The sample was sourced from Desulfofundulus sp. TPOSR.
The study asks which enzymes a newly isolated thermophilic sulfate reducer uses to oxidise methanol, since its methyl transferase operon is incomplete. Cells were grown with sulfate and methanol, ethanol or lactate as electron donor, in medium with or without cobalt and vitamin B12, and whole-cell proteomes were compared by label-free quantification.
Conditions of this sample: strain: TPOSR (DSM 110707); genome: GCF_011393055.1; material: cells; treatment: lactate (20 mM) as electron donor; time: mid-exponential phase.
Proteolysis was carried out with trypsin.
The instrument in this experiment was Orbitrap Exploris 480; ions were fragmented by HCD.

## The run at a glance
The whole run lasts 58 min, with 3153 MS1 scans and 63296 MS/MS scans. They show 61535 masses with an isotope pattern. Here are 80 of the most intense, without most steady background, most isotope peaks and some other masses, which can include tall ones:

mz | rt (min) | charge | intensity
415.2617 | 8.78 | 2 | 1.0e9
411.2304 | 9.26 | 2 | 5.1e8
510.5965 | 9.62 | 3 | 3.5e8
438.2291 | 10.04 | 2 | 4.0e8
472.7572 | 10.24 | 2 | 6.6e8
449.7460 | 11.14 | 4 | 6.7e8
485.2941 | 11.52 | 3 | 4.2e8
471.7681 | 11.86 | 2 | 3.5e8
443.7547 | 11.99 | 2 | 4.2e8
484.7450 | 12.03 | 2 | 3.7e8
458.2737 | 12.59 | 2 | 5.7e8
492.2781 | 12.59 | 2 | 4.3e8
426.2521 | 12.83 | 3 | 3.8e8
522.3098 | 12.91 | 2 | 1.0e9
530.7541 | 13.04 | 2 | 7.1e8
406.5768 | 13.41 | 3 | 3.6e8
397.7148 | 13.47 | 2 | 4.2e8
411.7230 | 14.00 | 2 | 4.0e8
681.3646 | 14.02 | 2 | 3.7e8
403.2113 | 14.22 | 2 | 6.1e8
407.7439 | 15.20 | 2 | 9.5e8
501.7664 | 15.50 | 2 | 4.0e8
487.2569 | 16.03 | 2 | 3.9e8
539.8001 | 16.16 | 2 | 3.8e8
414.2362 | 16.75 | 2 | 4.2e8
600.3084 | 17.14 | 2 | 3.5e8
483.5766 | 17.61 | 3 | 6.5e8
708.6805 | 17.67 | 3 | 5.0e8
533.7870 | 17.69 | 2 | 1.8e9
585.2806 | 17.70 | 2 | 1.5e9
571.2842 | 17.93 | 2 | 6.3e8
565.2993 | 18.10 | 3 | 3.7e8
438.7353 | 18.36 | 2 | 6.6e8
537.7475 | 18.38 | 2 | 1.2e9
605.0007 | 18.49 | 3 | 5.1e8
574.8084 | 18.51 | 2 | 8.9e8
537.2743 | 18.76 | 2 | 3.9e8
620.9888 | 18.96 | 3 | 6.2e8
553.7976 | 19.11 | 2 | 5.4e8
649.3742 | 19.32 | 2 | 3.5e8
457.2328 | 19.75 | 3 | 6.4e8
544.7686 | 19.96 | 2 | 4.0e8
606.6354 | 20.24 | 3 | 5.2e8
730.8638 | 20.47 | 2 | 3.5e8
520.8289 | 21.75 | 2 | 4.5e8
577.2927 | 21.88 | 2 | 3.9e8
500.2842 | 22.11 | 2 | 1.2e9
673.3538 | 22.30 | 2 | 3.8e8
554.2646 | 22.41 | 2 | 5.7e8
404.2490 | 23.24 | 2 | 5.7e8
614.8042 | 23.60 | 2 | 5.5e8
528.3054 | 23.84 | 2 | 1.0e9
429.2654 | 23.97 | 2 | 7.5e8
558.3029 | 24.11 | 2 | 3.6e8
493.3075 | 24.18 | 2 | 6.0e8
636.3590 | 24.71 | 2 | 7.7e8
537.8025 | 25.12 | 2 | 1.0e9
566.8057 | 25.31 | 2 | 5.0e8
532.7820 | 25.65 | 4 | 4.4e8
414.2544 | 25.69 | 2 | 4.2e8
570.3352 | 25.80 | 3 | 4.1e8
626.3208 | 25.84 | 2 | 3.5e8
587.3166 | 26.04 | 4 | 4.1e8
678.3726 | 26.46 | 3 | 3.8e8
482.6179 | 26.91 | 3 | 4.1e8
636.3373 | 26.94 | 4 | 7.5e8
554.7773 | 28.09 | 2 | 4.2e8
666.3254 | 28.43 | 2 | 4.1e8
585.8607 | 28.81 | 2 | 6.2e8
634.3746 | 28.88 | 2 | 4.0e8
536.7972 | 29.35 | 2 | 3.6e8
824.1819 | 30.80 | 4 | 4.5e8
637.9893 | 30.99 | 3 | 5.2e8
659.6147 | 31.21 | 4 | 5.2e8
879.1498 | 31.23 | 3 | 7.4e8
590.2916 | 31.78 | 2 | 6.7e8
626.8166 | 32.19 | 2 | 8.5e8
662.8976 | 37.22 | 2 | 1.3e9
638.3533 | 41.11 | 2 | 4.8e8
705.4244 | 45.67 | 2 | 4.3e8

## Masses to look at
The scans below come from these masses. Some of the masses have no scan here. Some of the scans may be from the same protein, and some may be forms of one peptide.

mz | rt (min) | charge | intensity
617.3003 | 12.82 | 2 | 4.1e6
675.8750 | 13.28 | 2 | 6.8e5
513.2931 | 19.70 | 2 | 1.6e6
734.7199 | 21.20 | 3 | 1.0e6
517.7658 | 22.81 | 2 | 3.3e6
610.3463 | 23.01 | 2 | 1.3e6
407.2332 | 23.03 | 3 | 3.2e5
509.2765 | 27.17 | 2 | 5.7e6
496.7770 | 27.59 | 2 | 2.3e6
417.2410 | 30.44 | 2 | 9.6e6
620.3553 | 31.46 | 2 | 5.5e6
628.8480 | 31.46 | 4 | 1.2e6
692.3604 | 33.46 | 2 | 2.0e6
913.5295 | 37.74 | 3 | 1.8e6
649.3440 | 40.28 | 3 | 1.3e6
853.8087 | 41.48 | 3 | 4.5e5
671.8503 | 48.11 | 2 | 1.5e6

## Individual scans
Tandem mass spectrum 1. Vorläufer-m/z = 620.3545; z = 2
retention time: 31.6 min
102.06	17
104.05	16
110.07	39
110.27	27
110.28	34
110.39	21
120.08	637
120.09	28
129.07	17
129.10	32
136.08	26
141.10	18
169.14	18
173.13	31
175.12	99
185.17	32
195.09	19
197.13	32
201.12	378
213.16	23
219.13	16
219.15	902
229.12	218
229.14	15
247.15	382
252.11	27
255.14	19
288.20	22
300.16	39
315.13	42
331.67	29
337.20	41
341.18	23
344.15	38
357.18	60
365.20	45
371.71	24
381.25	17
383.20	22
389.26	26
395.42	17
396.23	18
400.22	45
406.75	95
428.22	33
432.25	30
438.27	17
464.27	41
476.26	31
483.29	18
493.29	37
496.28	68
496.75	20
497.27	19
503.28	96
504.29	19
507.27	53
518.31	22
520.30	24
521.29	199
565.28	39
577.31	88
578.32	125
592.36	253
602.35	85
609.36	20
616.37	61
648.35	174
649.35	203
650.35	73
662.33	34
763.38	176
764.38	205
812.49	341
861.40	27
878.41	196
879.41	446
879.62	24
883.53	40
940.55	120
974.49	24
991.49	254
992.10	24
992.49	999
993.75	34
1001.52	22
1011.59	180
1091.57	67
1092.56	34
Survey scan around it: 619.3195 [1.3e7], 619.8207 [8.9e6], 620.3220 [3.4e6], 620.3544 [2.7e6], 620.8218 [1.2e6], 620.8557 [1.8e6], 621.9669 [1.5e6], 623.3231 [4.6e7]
Peptide: DIAGAPVIADLGK
Conf.: high, 99%
Peak labels: [(129.10, "y_1-H2O"), (201.12, "a_2"), (229.12, "b_2"), (300.16, "b_3"), (357.18, "b_4"), (400.22, "a_5"), (406.75, "y_8^2"), (428.22, "b_5"), (432.25, "y_4"), (503.28, "y_5"), (616.37, "y_6"), (812.49, "y_8"), (883.53, "y_9"), (940.55, "y_10"), (1011.59, "y_11")]

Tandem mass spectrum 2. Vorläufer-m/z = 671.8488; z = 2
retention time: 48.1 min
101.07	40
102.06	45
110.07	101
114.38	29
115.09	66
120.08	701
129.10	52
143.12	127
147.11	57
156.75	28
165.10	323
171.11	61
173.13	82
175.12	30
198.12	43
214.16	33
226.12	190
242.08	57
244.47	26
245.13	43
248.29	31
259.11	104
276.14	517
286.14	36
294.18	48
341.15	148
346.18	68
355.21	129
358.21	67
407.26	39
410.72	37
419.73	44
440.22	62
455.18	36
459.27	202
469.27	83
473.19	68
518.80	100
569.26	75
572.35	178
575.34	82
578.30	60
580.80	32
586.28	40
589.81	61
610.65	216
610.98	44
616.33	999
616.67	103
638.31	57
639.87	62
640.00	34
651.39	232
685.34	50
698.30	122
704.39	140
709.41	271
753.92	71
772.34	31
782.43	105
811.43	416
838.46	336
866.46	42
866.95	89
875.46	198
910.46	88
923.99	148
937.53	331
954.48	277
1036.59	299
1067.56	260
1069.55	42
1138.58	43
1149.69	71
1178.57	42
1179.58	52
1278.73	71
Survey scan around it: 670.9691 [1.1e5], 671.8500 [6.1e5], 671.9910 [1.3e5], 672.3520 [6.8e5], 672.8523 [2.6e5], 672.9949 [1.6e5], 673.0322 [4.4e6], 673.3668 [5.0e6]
Peptide: FQIGDMPFLFK
Conf.: high, 99%
Peak labels: [(101.07, "immonium Q"), (120.08, "immonium F"), (129.10, "y_1-H2O"), (147.11, "y_1"), (259.11, "b_2-NH3"), (276.14, "b_2"), (286.14, "internal IGD"), (294.18, "y_2"), (358.21, "internal PFL"), (407.26, "y_3"), (651.39, "y_5"), (772.34, "b_7-NH3"), (782.43, "y_6"), (954.48, "y_8"), (1067.56, "y_9"), (1178.57, "b_10-H2O"), (1179.58, "b_10-NH3")]

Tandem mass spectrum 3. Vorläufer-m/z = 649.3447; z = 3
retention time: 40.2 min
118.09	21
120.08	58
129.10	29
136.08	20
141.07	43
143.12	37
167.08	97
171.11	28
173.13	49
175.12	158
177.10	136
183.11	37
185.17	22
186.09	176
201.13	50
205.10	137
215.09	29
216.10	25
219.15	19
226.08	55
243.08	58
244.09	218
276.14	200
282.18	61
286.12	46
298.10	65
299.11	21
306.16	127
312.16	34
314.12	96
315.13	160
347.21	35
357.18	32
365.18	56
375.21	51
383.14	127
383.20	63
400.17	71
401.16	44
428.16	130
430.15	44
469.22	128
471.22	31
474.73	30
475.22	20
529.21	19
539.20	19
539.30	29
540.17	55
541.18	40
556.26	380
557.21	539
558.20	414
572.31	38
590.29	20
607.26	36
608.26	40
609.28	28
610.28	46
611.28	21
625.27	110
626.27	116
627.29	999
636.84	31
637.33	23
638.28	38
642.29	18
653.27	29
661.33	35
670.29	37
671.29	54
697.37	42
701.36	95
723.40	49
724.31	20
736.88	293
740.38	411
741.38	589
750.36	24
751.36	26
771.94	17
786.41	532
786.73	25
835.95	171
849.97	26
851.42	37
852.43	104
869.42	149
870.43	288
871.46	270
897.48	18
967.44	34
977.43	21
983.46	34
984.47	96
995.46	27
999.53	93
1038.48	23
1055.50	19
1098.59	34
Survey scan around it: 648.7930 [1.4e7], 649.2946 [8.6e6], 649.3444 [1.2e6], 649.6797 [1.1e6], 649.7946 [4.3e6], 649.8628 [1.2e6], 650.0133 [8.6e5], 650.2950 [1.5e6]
Peptide: GFAVVAEEVRNLAEQSAR
Conf.: high, 99%
Peak labels: [(120.08, "immonium F"), (175.12, "y_1"), (177.10, "a_2"), (205.10, "b_2"), (276.14, "b_3"), (347.21, "a_4"), (375.21, "b_4"), (572.31, "y_10^2"), (590.29, "y_5"), (636.84, "y_11^2"), (661.33, "y_6"), (701.36, "y_12^2"), (736.88, "y_13^2"), (786.41, "y_14^2"), (835.95, "y_15^2"), (871.46, "y_16^2")]

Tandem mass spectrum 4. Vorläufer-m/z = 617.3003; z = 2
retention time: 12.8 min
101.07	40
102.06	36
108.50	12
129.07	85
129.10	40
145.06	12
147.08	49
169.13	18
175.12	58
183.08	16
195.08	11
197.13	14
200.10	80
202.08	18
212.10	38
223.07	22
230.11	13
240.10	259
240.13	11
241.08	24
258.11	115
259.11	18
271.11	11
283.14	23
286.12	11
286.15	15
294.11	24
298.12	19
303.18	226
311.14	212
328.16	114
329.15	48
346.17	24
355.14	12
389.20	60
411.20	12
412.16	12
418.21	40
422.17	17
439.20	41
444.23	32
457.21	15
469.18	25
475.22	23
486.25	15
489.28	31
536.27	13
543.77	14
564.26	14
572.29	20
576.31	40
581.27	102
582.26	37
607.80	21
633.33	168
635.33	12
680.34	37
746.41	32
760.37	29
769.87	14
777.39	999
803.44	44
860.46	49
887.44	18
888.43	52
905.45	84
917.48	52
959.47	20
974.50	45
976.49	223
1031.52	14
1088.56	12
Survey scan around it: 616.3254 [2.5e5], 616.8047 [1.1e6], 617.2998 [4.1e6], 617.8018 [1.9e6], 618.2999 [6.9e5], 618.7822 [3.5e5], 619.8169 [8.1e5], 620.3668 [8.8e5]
Peptide: EQAQPVYDQR
Conf.: high, 99%
Peak labels: [(101.07, "immonium Q"), (102.06, "a_1"), (169.13, "internal PV-CO"), (175.12, "y_1"), (197.13, "internal PV"), (200.10, "internal QA"), (230.11, "a_2"), (240.10, "b_2-H2O"), (241.08, "b_2-NH3"), (258.11, "b_2"), (286.15, "y_2-NH3"), (303.18, "y_2"), (311.14, "b_3-H2O"), (328.16, "internal QAQ"), (329.15, "b_3"), (389.20, "y_6^2"), (418.21, "y_3"), (439.20, "b_4-H2O"), (444.23, "y_7-H2O^2"), (457.21, "b_4"), (475.22, "internal PVYD"), (543.77, "y_9-H2O^2"), (581.27, "y_4"), (680.34, "y_5"), (760.37, "y_6-NH3"), (777.39, "y_6"), (887.44, "y_7-H2O"), (888.43, "y_7-NH3"), (905.45, "y_7"), (959.47, "y_8-NH3"), (976.49, "y_8")]

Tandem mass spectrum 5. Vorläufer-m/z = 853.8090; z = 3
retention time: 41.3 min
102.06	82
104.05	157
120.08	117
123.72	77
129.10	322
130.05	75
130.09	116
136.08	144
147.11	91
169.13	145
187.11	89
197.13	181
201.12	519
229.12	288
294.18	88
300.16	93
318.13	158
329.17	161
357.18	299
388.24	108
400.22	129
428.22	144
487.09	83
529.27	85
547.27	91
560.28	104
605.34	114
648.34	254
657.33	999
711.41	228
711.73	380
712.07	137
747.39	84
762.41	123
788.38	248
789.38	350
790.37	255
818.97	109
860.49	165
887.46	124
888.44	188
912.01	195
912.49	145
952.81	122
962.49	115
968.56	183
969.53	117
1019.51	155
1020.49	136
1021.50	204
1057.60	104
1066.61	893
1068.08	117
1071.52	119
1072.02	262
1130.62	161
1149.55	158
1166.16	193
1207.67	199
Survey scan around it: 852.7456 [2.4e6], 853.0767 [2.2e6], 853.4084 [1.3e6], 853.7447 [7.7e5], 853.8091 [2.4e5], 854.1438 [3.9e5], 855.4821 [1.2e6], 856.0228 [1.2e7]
Compared with scan 1, this peptide measures about 1319.71 Da heavier. Recurring here: scan 1's b_2, b_3, b_4 and b_5. Moved by the same mass, divided by the ion's charge: scan 1's y_8^2 to 1066.61 (y_22^2 here).
Peptide: DIAGAPVIADLGKMPHLLVAGATGSGK
Conf.: fairly high, 90%
Peak labels: [(104.05, "immonium M"), (129.10, "y_1-H2O"), (130.09, "y_1-NH3"), (147.11, "y_1"), (187.11, "y_2-NH3"), (201.12, "a_2"), (229.12, "b_2"), (300.16, "b_3"), (357.18, "b_4"), (428.22, "b_5"), (560.28, "y_7-NH3"), (648.34, "y_8"), (818.97, "y_17^2"), (860.49, "y_10"), (912.01, "y_19^2"), (1057.60, "y_22-H2O^2"), (1066.61, "y_22^2"), (1166.16, "y_25^2")]

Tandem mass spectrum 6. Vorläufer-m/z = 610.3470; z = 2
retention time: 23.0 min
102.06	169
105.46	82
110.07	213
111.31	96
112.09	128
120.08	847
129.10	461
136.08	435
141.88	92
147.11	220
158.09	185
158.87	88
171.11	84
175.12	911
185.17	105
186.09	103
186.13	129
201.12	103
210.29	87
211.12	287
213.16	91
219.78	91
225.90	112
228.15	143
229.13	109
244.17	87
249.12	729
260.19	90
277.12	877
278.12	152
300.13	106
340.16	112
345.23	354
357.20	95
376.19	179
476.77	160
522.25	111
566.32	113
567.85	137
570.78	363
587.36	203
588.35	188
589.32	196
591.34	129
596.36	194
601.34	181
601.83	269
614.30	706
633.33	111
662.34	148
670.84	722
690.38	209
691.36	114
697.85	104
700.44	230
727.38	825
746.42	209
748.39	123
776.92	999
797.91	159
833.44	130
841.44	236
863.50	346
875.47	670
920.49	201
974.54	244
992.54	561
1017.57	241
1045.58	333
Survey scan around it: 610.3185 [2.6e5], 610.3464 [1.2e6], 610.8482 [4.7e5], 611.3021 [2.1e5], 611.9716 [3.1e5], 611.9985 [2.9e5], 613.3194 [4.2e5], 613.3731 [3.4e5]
Peptide: AREYLLEVAR
Conf.: high, 99%
Peak labels: [(102.06, "immonium E"), (112.09, "immonium R-NH3"), (136.08, "immonium Y"), (158.09, "y_1-NH3"), (175.12, "y_1"), (211.12, "b_2-NH3"), (228.15, "b_2"), (229.13, "y_2-NH3"), (340.16, "b_3-NH3"), (345.23, "y_3"), (587.36, "y_5"), (601.34, "prec-H2O^2"), (601.83, "prec-NH3^2"), (700.44, "y_6"), (746.42, "b_6"), (863.50, "y_7"), (875.47, "b_7"), (974.54, "b_8"), (992.54, "y_8"), (1017.57, "a_9"), (1045.58, "b_9")]

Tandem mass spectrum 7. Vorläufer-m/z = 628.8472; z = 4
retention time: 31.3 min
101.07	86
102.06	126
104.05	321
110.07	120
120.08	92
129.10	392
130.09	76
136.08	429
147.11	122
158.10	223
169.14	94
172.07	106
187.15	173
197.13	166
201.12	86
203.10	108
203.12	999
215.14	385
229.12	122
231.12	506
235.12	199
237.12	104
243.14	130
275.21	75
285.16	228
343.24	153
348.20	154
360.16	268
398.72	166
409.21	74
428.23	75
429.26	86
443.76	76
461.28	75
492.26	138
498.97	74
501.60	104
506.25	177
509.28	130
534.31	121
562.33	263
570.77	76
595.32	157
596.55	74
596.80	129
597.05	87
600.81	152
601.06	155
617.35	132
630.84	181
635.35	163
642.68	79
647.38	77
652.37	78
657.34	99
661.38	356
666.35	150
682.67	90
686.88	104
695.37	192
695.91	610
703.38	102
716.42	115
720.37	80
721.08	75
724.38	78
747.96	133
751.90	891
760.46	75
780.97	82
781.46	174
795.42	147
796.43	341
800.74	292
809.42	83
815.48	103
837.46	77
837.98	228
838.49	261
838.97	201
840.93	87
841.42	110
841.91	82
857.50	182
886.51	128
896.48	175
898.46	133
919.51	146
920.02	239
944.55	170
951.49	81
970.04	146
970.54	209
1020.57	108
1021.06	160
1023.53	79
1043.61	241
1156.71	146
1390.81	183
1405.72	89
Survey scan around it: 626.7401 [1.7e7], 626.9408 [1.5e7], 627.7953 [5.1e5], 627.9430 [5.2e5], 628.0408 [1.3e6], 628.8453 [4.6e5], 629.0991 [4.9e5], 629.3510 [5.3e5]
Peptide: MVELTTYNGIPHLVSPVVTDAKK
Conf.: high, 99%
Peak labels: [(102.06, "immonium E"), (104.05, "immonium M"), (110.07, "immonium H"), (129.10, "y_1-H2O"), (130.09, "y_1-NH3"), (136.08, "immonium Y"), (147.11, "y_1"), (203.12, "a_2"), (231.12, "b_2"), (275.21, "y_2"), (285.16, "internal NGI"), (360.16, "b_3"), (429.26, "y_8^2"), (461.28, "y_4"), (534.31, "internal PHLVS"), (562.33, "y_5"), (647.38, "y_12^2"), (661.38, "y_6"), (695.91, "y_13^2"), (760.46, "y_7"), (780.97, "y_15^2"), (837.98, "y_16^2"), (838.49, "y_16^2 M+1"), (857.50, "y_8"), (919.51, "y_17^2"), (920.02, "y_17^2 M+1"), (944.55, "y_9"), (970.04, "y_18^2"), (970.54, "y_18^2 M+1"), (1020.57, "y_19^2"), (1043.61, "y_10"), (1156.71, "y_11"), (1390.81, "y_13")]

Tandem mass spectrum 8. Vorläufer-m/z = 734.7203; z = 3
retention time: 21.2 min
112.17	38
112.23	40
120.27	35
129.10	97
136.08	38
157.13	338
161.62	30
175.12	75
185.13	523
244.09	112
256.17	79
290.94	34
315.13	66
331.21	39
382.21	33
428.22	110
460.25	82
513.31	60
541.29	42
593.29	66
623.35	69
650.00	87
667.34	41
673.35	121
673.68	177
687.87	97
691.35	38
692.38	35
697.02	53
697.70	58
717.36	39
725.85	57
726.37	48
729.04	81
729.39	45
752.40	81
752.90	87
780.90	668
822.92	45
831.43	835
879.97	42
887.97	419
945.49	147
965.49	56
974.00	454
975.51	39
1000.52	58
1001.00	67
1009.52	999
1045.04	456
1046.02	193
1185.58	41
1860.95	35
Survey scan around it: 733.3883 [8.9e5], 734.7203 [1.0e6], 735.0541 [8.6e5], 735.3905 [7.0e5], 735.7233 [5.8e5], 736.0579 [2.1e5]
Peptide: IAAGDLTGEEVSVKTRDEVGR
Conf.: high, 99%
Peak labels: [(157.13, "a_2"), (175.12, "y_1"), (185.13, "b_2"), (244.09, "internal AGD"), (256.17, "b_3"), (315.13, "internal AAGD"), (331.21, "y_3"), (428.22, "b_5"), (460.25, "y_4"), (623.35, "y_11^2"), (673.35, "y_19^3"), (673.68, "y_19^3 M+1"), (687.87, "y_12^2"), (697.02, "y_20^3"), (729.04, "prec-NH3^3"), (752.40, "y_13^2"), (752.90, "y_13^2 M+1"), (780.90, "y_14^2"), (822.92, "y_15-NH3^2"), (831.43, "y_15^2"), (887.97, "y_16^2"), (945.49, "y_17^2"), (965.49, "y_18-NH3^2"), (974.00, "y_18^2"), (1000.52, "y_19-H2O^2"), (1001.00, "y_19-NH3^2"), (1009.52, "y_19^2"), (1045.04, "y_20^2")]

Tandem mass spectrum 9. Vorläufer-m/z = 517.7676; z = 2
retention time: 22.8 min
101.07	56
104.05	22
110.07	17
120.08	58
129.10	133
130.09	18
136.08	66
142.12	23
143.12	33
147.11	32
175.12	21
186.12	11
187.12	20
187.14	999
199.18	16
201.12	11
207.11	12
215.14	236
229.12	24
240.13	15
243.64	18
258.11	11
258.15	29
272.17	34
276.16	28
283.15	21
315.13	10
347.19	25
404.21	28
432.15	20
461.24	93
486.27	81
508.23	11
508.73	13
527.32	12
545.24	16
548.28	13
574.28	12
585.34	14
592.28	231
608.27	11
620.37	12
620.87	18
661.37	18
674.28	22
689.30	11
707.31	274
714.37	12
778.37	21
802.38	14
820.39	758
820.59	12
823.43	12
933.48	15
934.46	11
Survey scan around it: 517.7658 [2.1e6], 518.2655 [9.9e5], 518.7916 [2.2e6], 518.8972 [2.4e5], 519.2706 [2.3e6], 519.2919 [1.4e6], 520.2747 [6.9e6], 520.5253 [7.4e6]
Peptide: TILDMGGAEK
Conf.: high, 99%
Peak labels: [(104.05, "immonium M"), (129.10, "y_1-H2O"), (130.09, "y_1-NH3"), (147.11, "y_1"), (187.14, "a_2"), (201.12, "internal LD-CO"), (215.14, "b_2"), (229.12, "internal LD"), (258.15, "y_2-H2O"), (276.16, "y_2"), (347.19, "y_3"), (404.21, "y_4"), (461.24, "y_5"), (592.28, "y_6"), (689.30, "y_7-H2O"), (707.31, "y_7"), (802.38, "y_8-H2O"), (820.39, "y_8"), (933.48, "y_9")]

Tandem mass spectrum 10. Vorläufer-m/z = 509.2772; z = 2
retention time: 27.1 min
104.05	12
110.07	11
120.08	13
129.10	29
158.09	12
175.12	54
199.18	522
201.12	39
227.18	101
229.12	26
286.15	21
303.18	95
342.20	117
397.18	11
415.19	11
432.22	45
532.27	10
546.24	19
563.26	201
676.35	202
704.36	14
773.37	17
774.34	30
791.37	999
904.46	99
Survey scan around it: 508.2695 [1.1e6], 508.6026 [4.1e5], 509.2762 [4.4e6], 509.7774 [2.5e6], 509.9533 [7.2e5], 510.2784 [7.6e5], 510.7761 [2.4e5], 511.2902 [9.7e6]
Peptide: LIDIMEQR
Conf.: high, 99%
Peak labels: [(104.05, "immonium M"), (158.09, "y_1-NH3"), (175.12, "y_1"), (199.18, "a_2"), (201.12, "internal ID-CO"), (227.18, "b_2"), (229.12, "internal ID"), (286.15, "y_2-NH3"), (303.18, "y_2"), (342.20, "b_3"), (415.19, "y_3-NH3"), (432.22, "y_3"), (546.24, "y_4-NH3"), (563.26, "y_4"), (676.35, "y_5"), (773.37, "y_6-H2O"), (774.34, "y_6-NH3"), (791.37, "y_6"), (904.46, "y_7")]

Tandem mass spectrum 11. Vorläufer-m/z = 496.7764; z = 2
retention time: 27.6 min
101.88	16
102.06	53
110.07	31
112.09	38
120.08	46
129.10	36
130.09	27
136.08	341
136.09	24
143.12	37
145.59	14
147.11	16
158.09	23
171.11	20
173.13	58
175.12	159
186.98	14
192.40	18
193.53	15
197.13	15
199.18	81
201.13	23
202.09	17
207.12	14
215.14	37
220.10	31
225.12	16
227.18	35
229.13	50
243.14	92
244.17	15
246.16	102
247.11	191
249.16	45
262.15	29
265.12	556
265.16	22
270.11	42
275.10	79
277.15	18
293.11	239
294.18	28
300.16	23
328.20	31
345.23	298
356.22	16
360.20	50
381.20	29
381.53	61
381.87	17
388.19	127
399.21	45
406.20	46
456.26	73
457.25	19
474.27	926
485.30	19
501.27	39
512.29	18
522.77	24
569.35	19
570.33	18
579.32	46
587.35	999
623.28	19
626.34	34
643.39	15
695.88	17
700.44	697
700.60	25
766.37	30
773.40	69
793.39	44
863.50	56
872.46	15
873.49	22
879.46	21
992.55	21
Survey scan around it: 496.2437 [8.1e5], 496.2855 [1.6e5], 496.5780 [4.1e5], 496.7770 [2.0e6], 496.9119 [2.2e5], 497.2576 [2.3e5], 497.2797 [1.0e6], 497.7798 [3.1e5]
Compared with scan 6, the neutral mass is about 227.14 Da lighter. Recurring here: that scan's y_1, y_3, y_5, y_6 and y_7.
Peptide: EYLLEVAR
Conf.: high, 99%
Peak labels: [(102.06, "a_1"), (112.09, "immonium R-NH3"), (136.08, "immonium Y"), (143.12, "internal VA-CO"), (158.09, "y_1-NH3"), (171.11, "internal VA"), (175.12, "y_1"), (199.18, "internal LL-CO"), (215.14, "internal LE-CO"), (225.12, "internal LE-H2O"), (227.18, "internal LL"), (229.13, "y_2-NH3"), (243.14, "internal LE"), (246.16, "y_2"), (249.16, "internal YL-CO"), (265.12, "a_2"), (275.10, "b_2-H2O"), (277.15, "internal YL"), (293.11, "b_2"), (294.18, "y_5^2"), (328.20, "y_3-NH3"), (345.23, "y_3"), (356.22, "internal LLE"), (388.19, "b_3-H2O"), (406.20, "b_3"), (456.26, "y_4-H2O"), (474.27, "y_4"), (501.27, "b_4-H2O"), (569.35, "y_5-H2O"), (587.35, "y_5"), (700.44, "y_6"), (863.50, "y_7"), (992.55, "prec")]

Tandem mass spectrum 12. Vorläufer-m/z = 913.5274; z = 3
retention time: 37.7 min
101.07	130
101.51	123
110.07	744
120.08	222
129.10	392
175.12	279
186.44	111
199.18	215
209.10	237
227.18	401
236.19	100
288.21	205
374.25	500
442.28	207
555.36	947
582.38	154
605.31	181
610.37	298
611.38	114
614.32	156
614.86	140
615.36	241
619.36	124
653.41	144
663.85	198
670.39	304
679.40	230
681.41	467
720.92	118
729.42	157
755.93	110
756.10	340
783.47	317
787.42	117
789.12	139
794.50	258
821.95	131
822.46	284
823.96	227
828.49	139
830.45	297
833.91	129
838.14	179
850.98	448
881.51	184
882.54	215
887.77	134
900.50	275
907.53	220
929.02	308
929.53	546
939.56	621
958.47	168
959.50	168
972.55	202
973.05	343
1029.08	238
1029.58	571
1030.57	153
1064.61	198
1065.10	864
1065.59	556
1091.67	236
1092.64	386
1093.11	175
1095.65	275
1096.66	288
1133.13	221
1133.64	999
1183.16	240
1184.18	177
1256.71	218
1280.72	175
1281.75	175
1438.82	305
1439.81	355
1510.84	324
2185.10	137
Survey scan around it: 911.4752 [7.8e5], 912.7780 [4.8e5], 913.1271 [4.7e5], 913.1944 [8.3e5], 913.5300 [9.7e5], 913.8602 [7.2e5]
Peptide: unidentified

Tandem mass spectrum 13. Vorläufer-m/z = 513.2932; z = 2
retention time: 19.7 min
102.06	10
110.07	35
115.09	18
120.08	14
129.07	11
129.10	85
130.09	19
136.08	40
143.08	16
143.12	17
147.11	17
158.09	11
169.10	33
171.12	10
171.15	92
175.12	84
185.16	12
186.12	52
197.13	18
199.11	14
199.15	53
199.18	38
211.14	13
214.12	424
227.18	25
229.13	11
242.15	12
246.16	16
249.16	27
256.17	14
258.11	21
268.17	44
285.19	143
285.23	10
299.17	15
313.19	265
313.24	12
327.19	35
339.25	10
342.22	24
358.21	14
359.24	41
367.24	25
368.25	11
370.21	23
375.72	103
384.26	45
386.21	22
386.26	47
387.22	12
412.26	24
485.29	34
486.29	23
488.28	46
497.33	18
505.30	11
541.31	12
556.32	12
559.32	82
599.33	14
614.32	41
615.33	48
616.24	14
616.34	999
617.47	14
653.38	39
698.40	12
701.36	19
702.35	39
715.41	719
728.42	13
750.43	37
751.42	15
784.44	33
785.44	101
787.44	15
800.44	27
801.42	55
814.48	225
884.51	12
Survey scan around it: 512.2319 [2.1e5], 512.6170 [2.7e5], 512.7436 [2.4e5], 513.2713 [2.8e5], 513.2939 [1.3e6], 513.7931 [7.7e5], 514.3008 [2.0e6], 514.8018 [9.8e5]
Peptide: AAVGIEVPNR
Conf.: fairly high, 90%
Peak labels: [(102.06, "immonium E"), (115.09, "a_2"), (143.08, "b_2"), (158.09, "y_1-NH3"), (175.12, "y_1"), (242.15, "b_3"), (299.17, "b_4"), (384.26, "a_5"), (386.21, "y_3"), (412.26, "b_5"), (485.29, "y_4"), (541.31, "b_6"), (614.32, "y_5"), (784.44, "y_7")]

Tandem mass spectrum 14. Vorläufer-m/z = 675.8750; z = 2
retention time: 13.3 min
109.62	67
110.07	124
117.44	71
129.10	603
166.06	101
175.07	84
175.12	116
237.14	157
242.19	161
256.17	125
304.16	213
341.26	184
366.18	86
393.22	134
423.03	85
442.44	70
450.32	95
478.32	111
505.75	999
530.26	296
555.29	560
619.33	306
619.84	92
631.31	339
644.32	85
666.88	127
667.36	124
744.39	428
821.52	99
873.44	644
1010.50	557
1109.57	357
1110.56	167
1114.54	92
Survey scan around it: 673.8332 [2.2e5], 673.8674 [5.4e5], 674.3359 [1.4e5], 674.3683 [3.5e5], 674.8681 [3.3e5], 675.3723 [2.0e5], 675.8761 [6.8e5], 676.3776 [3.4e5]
Peptide: IKVHELTPEER
Conf.: high, 99%
Peak labels: [(110.07, "immonium H"), (175.12, "y_1"), (237.14, "internal VH"), (242.19, "b_2"), (304.16, "y_2"), (341.26, "b_3"), (366.18, "internal VHE"), (505.75, "y_8^2"), (530.26, "y_4"), (555.29, "y_9^2"), (619.33, "y_10^2"), (631.31, "y_5"), (667.36, "prec-NH3^2"), (744.39, "y_6"), (873.44, "y_7"), (1010.50, "y_8"), (1109.57, "y_9")]

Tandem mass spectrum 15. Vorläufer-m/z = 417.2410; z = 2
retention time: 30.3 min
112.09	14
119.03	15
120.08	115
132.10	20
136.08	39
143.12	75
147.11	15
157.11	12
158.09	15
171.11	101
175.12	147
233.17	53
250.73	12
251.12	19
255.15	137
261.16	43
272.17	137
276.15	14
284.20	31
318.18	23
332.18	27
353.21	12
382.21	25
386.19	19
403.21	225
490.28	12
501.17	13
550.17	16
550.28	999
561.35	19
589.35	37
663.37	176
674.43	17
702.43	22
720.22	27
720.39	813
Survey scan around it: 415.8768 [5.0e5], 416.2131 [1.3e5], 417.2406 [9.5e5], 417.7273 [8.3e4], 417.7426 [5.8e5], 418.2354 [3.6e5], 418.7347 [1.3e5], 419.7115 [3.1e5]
Peptide: LGIFMPR
Conf.: high, 99%
Peak labels: [(112.09, "immonium R-NH3"), (120.08, "immonium F"), (143.12, "a_2"), (157.11, "y_1-H2O"), (158.09, "y_1-NH3"), (171.11, "b_2"), (175.12, "y_1"), (233.17, "internal IF-CO"), (255.15, "y_2-NH3"), (261.16, "internal IF"), (272.17, "y_2"), (284.20, "b_3"), (318.18, "internal GIF"), (332.18, "y_5^2"), (386.19, "y_3-NH3"), (403.21, "y_3"), (550.28, "y_4"), (663.37, "y_5"), (720.39, "y_6")]

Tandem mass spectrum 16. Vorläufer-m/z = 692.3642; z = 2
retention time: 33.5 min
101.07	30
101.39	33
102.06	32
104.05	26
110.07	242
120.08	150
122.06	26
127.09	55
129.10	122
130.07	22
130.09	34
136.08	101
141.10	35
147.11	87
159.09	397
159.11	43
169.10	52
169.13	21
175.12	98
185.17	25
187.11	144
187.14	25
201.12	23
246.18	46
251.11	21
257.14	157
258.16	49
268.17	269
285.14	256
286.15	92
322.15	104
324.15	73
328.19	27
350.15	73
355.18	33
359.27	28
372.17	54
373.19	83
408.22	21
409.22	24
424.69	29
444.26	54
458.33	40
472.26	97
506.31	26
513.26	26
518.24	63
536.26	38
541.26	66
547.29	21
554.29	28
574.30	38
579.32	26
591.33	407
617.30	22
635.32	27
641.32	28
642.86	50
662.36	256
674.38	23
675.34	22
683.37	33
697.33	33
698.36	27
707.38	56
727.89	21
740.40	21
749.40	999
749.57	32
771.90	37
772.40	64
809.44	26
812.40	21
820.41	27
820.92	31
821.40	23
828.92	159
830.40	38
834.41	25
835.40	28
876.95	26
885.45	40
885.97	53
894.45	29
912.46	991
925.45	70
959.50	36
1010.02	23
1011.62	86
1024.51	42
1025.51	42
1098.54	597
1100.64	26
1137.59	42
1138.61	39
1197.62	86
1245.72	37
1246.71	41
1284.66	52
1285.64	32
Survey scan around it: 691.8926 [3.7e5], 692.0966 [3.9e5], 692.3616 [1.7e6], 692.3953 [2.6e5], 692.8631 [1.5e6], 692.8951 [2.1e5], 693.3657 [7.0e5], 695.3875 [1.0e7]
Peptide: VSVWYSAPTAFR
Conf.: fairly high, 90%
Peak labels: [(120.08, "immonium F"), (136.08, "immonium Y"), (159.09, "immonium W"), (159.11, "a_2"), (169.10, "b_2-H2O"), (175.12, "y_1"), (187.11, "b_2"), (251.11, "internal YS"), (268.17, "b_3-H2O"), (322.15, "internal WY-CO"), (350.15, "internal WY"), (355.18, "internal SVW-H2O"), (373.19, "internal SVW"), (444.26, "a_4"), (472.26, "b_4"), (536.26, "internal SVWY"), (541.26, "y_9-NH3^2"), (574.30, "y_5-NH3"), (591.33, "y_5"), (617.30, "b_5-H2O"), (635.32, "b_5"), (662.36, "y_6"), (749.40, "y_7"), (894.45, "y_8-H2O"), (912.46, "y_8"), (1098.54, "y_9"), (1197.62, "y_10"), (1284.66, "y_11")]

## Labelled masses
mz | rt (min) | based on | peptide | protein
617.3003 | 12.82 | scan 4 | EQAQPVYDQR | DNA segregation ATPase FtsK/SpoIIIE, S-DNA-T family (A0A1M6BB59)
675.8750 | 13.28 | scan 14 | IKVHELTPEER | C4-dicarboxylate-binding protein DctP (A0A1M6G534)
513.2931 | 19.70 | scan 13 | AAVGIEVPNR | DNA segregation ATPase FtsK/SpoIIIE, S-DNA-T family (A0A1M6BB59)
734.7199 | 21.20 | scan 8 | IAAGDLTGEEVSVKTRDEVGR | Methyl-accepting chemotaxis protein (A0A1M6J6X3)
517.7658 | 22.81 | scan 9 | TILDMGGAEK | DNA segregation ATPase FtsK/SpoIIIE, S-DNA-T family (A0A1M6BB59)
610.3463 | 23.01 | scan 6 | AREYLLEVAR | Sensor_kinase_SpoOB-type, alpha-helical domain (A0A1M6FIA0)
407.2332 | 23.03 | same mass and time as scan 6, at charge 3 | AREYLLEVAR | Sensor_kinase_SpoOB-type, alpha-helical domain (A0A1M6FIA0)
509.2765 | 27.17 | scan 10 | LIDIMEQR | DNA segregation ATPase FtsK/SpoIIIE, S-DNA-T family (A0A1M6BB59)
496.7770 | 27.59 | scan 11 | EYLLEVAR | Sensor_kinase_SpoOB-type, alpha-helical domain (A0A1M6FIA0)
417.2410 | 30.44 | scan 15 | LGIFMPR | acetate--CoA ligase (A0A1M6IEE4)
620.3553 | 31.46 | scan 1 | DIAGAPVIADLGK | DNA segregation ATPase FtsK/SpoIIIE, S-DNA-T family (A0A1M6BB59)
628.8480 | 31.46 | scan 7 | MVELTTYNGIPHLVSPVVTDAKK | DNA segregation ATPase FtsK/SpoIIIE, S-DNA-T family (A0A1M6BB59)
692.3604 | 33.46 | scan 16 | VSVWYSAPTAFR | acetate--CoA ligase (A0A1M6IEE4)
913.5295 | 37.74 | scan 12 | unassigned | -
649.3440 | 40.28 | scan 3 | GFAVVAEEVRNLAEQSAR | Methyl-accepting chemotaxis protein (A0A1M6J6X3)
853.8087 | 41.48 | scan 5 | DIAGAPVIADLGKMPHLLVAGATGSGK | DNA segregation ATPase FtsK/SpoIIIE, S-DNA-T family (A0A1M6BB59)
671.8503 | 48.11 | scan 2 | FQIGDMPFLFK | C4-dicarboxylate-binding protein DctP (A0A1M6G534)

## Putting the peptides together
- Scans 1, 4, 5, 7, 9, 10 and 13: 7 peptides of DNA segregation ATPase FtsK/SpoIIIE, S-DNA-T family (SAMN02745219_00374, A0A1M6BB59, Desulfofundulus thermosubterraneus). These scans cover residues 355-364, 394-420, 449-471, 609-618, 657-666 and 720-727 of its 756 residues.
- Scans 2 and 14: 2 peptides of C4-dicarboxylate-binding protein DctP (SAMN02745219_01625, A0A1M6G534, Desulfofundulus thermosubterraneus). These scans cover residues 114-124 and 299-309 of its 340 residues.
- Scans 3 and 8: 2 peptides of Methyl-accepting chemotaxis protein (SAMN02745219_02531, A0A1M6J6X3, Desulfofundulus thermosubterraneus). These scans cover residues 34-54 and 205-222 of its 334 residues.
- Scans 6 and 11: 2 peptides of Sensor_kinase_SpoOB-type, alpha-helical domain (SAMN02745219_01478, A0A1M6FIA0, Desulfofundulus thermosubterraneus). These scans cover residues 36-45 of its 190 residues.
- Scans 15 and 16: 2 peptides of acetate--CoA ligase (SAMN02745219_02301, A0A1M6IEE4, Desulfofundulus thermosubterraneus). These scans cover residues 99-105 and 292-303 of its 560 residues.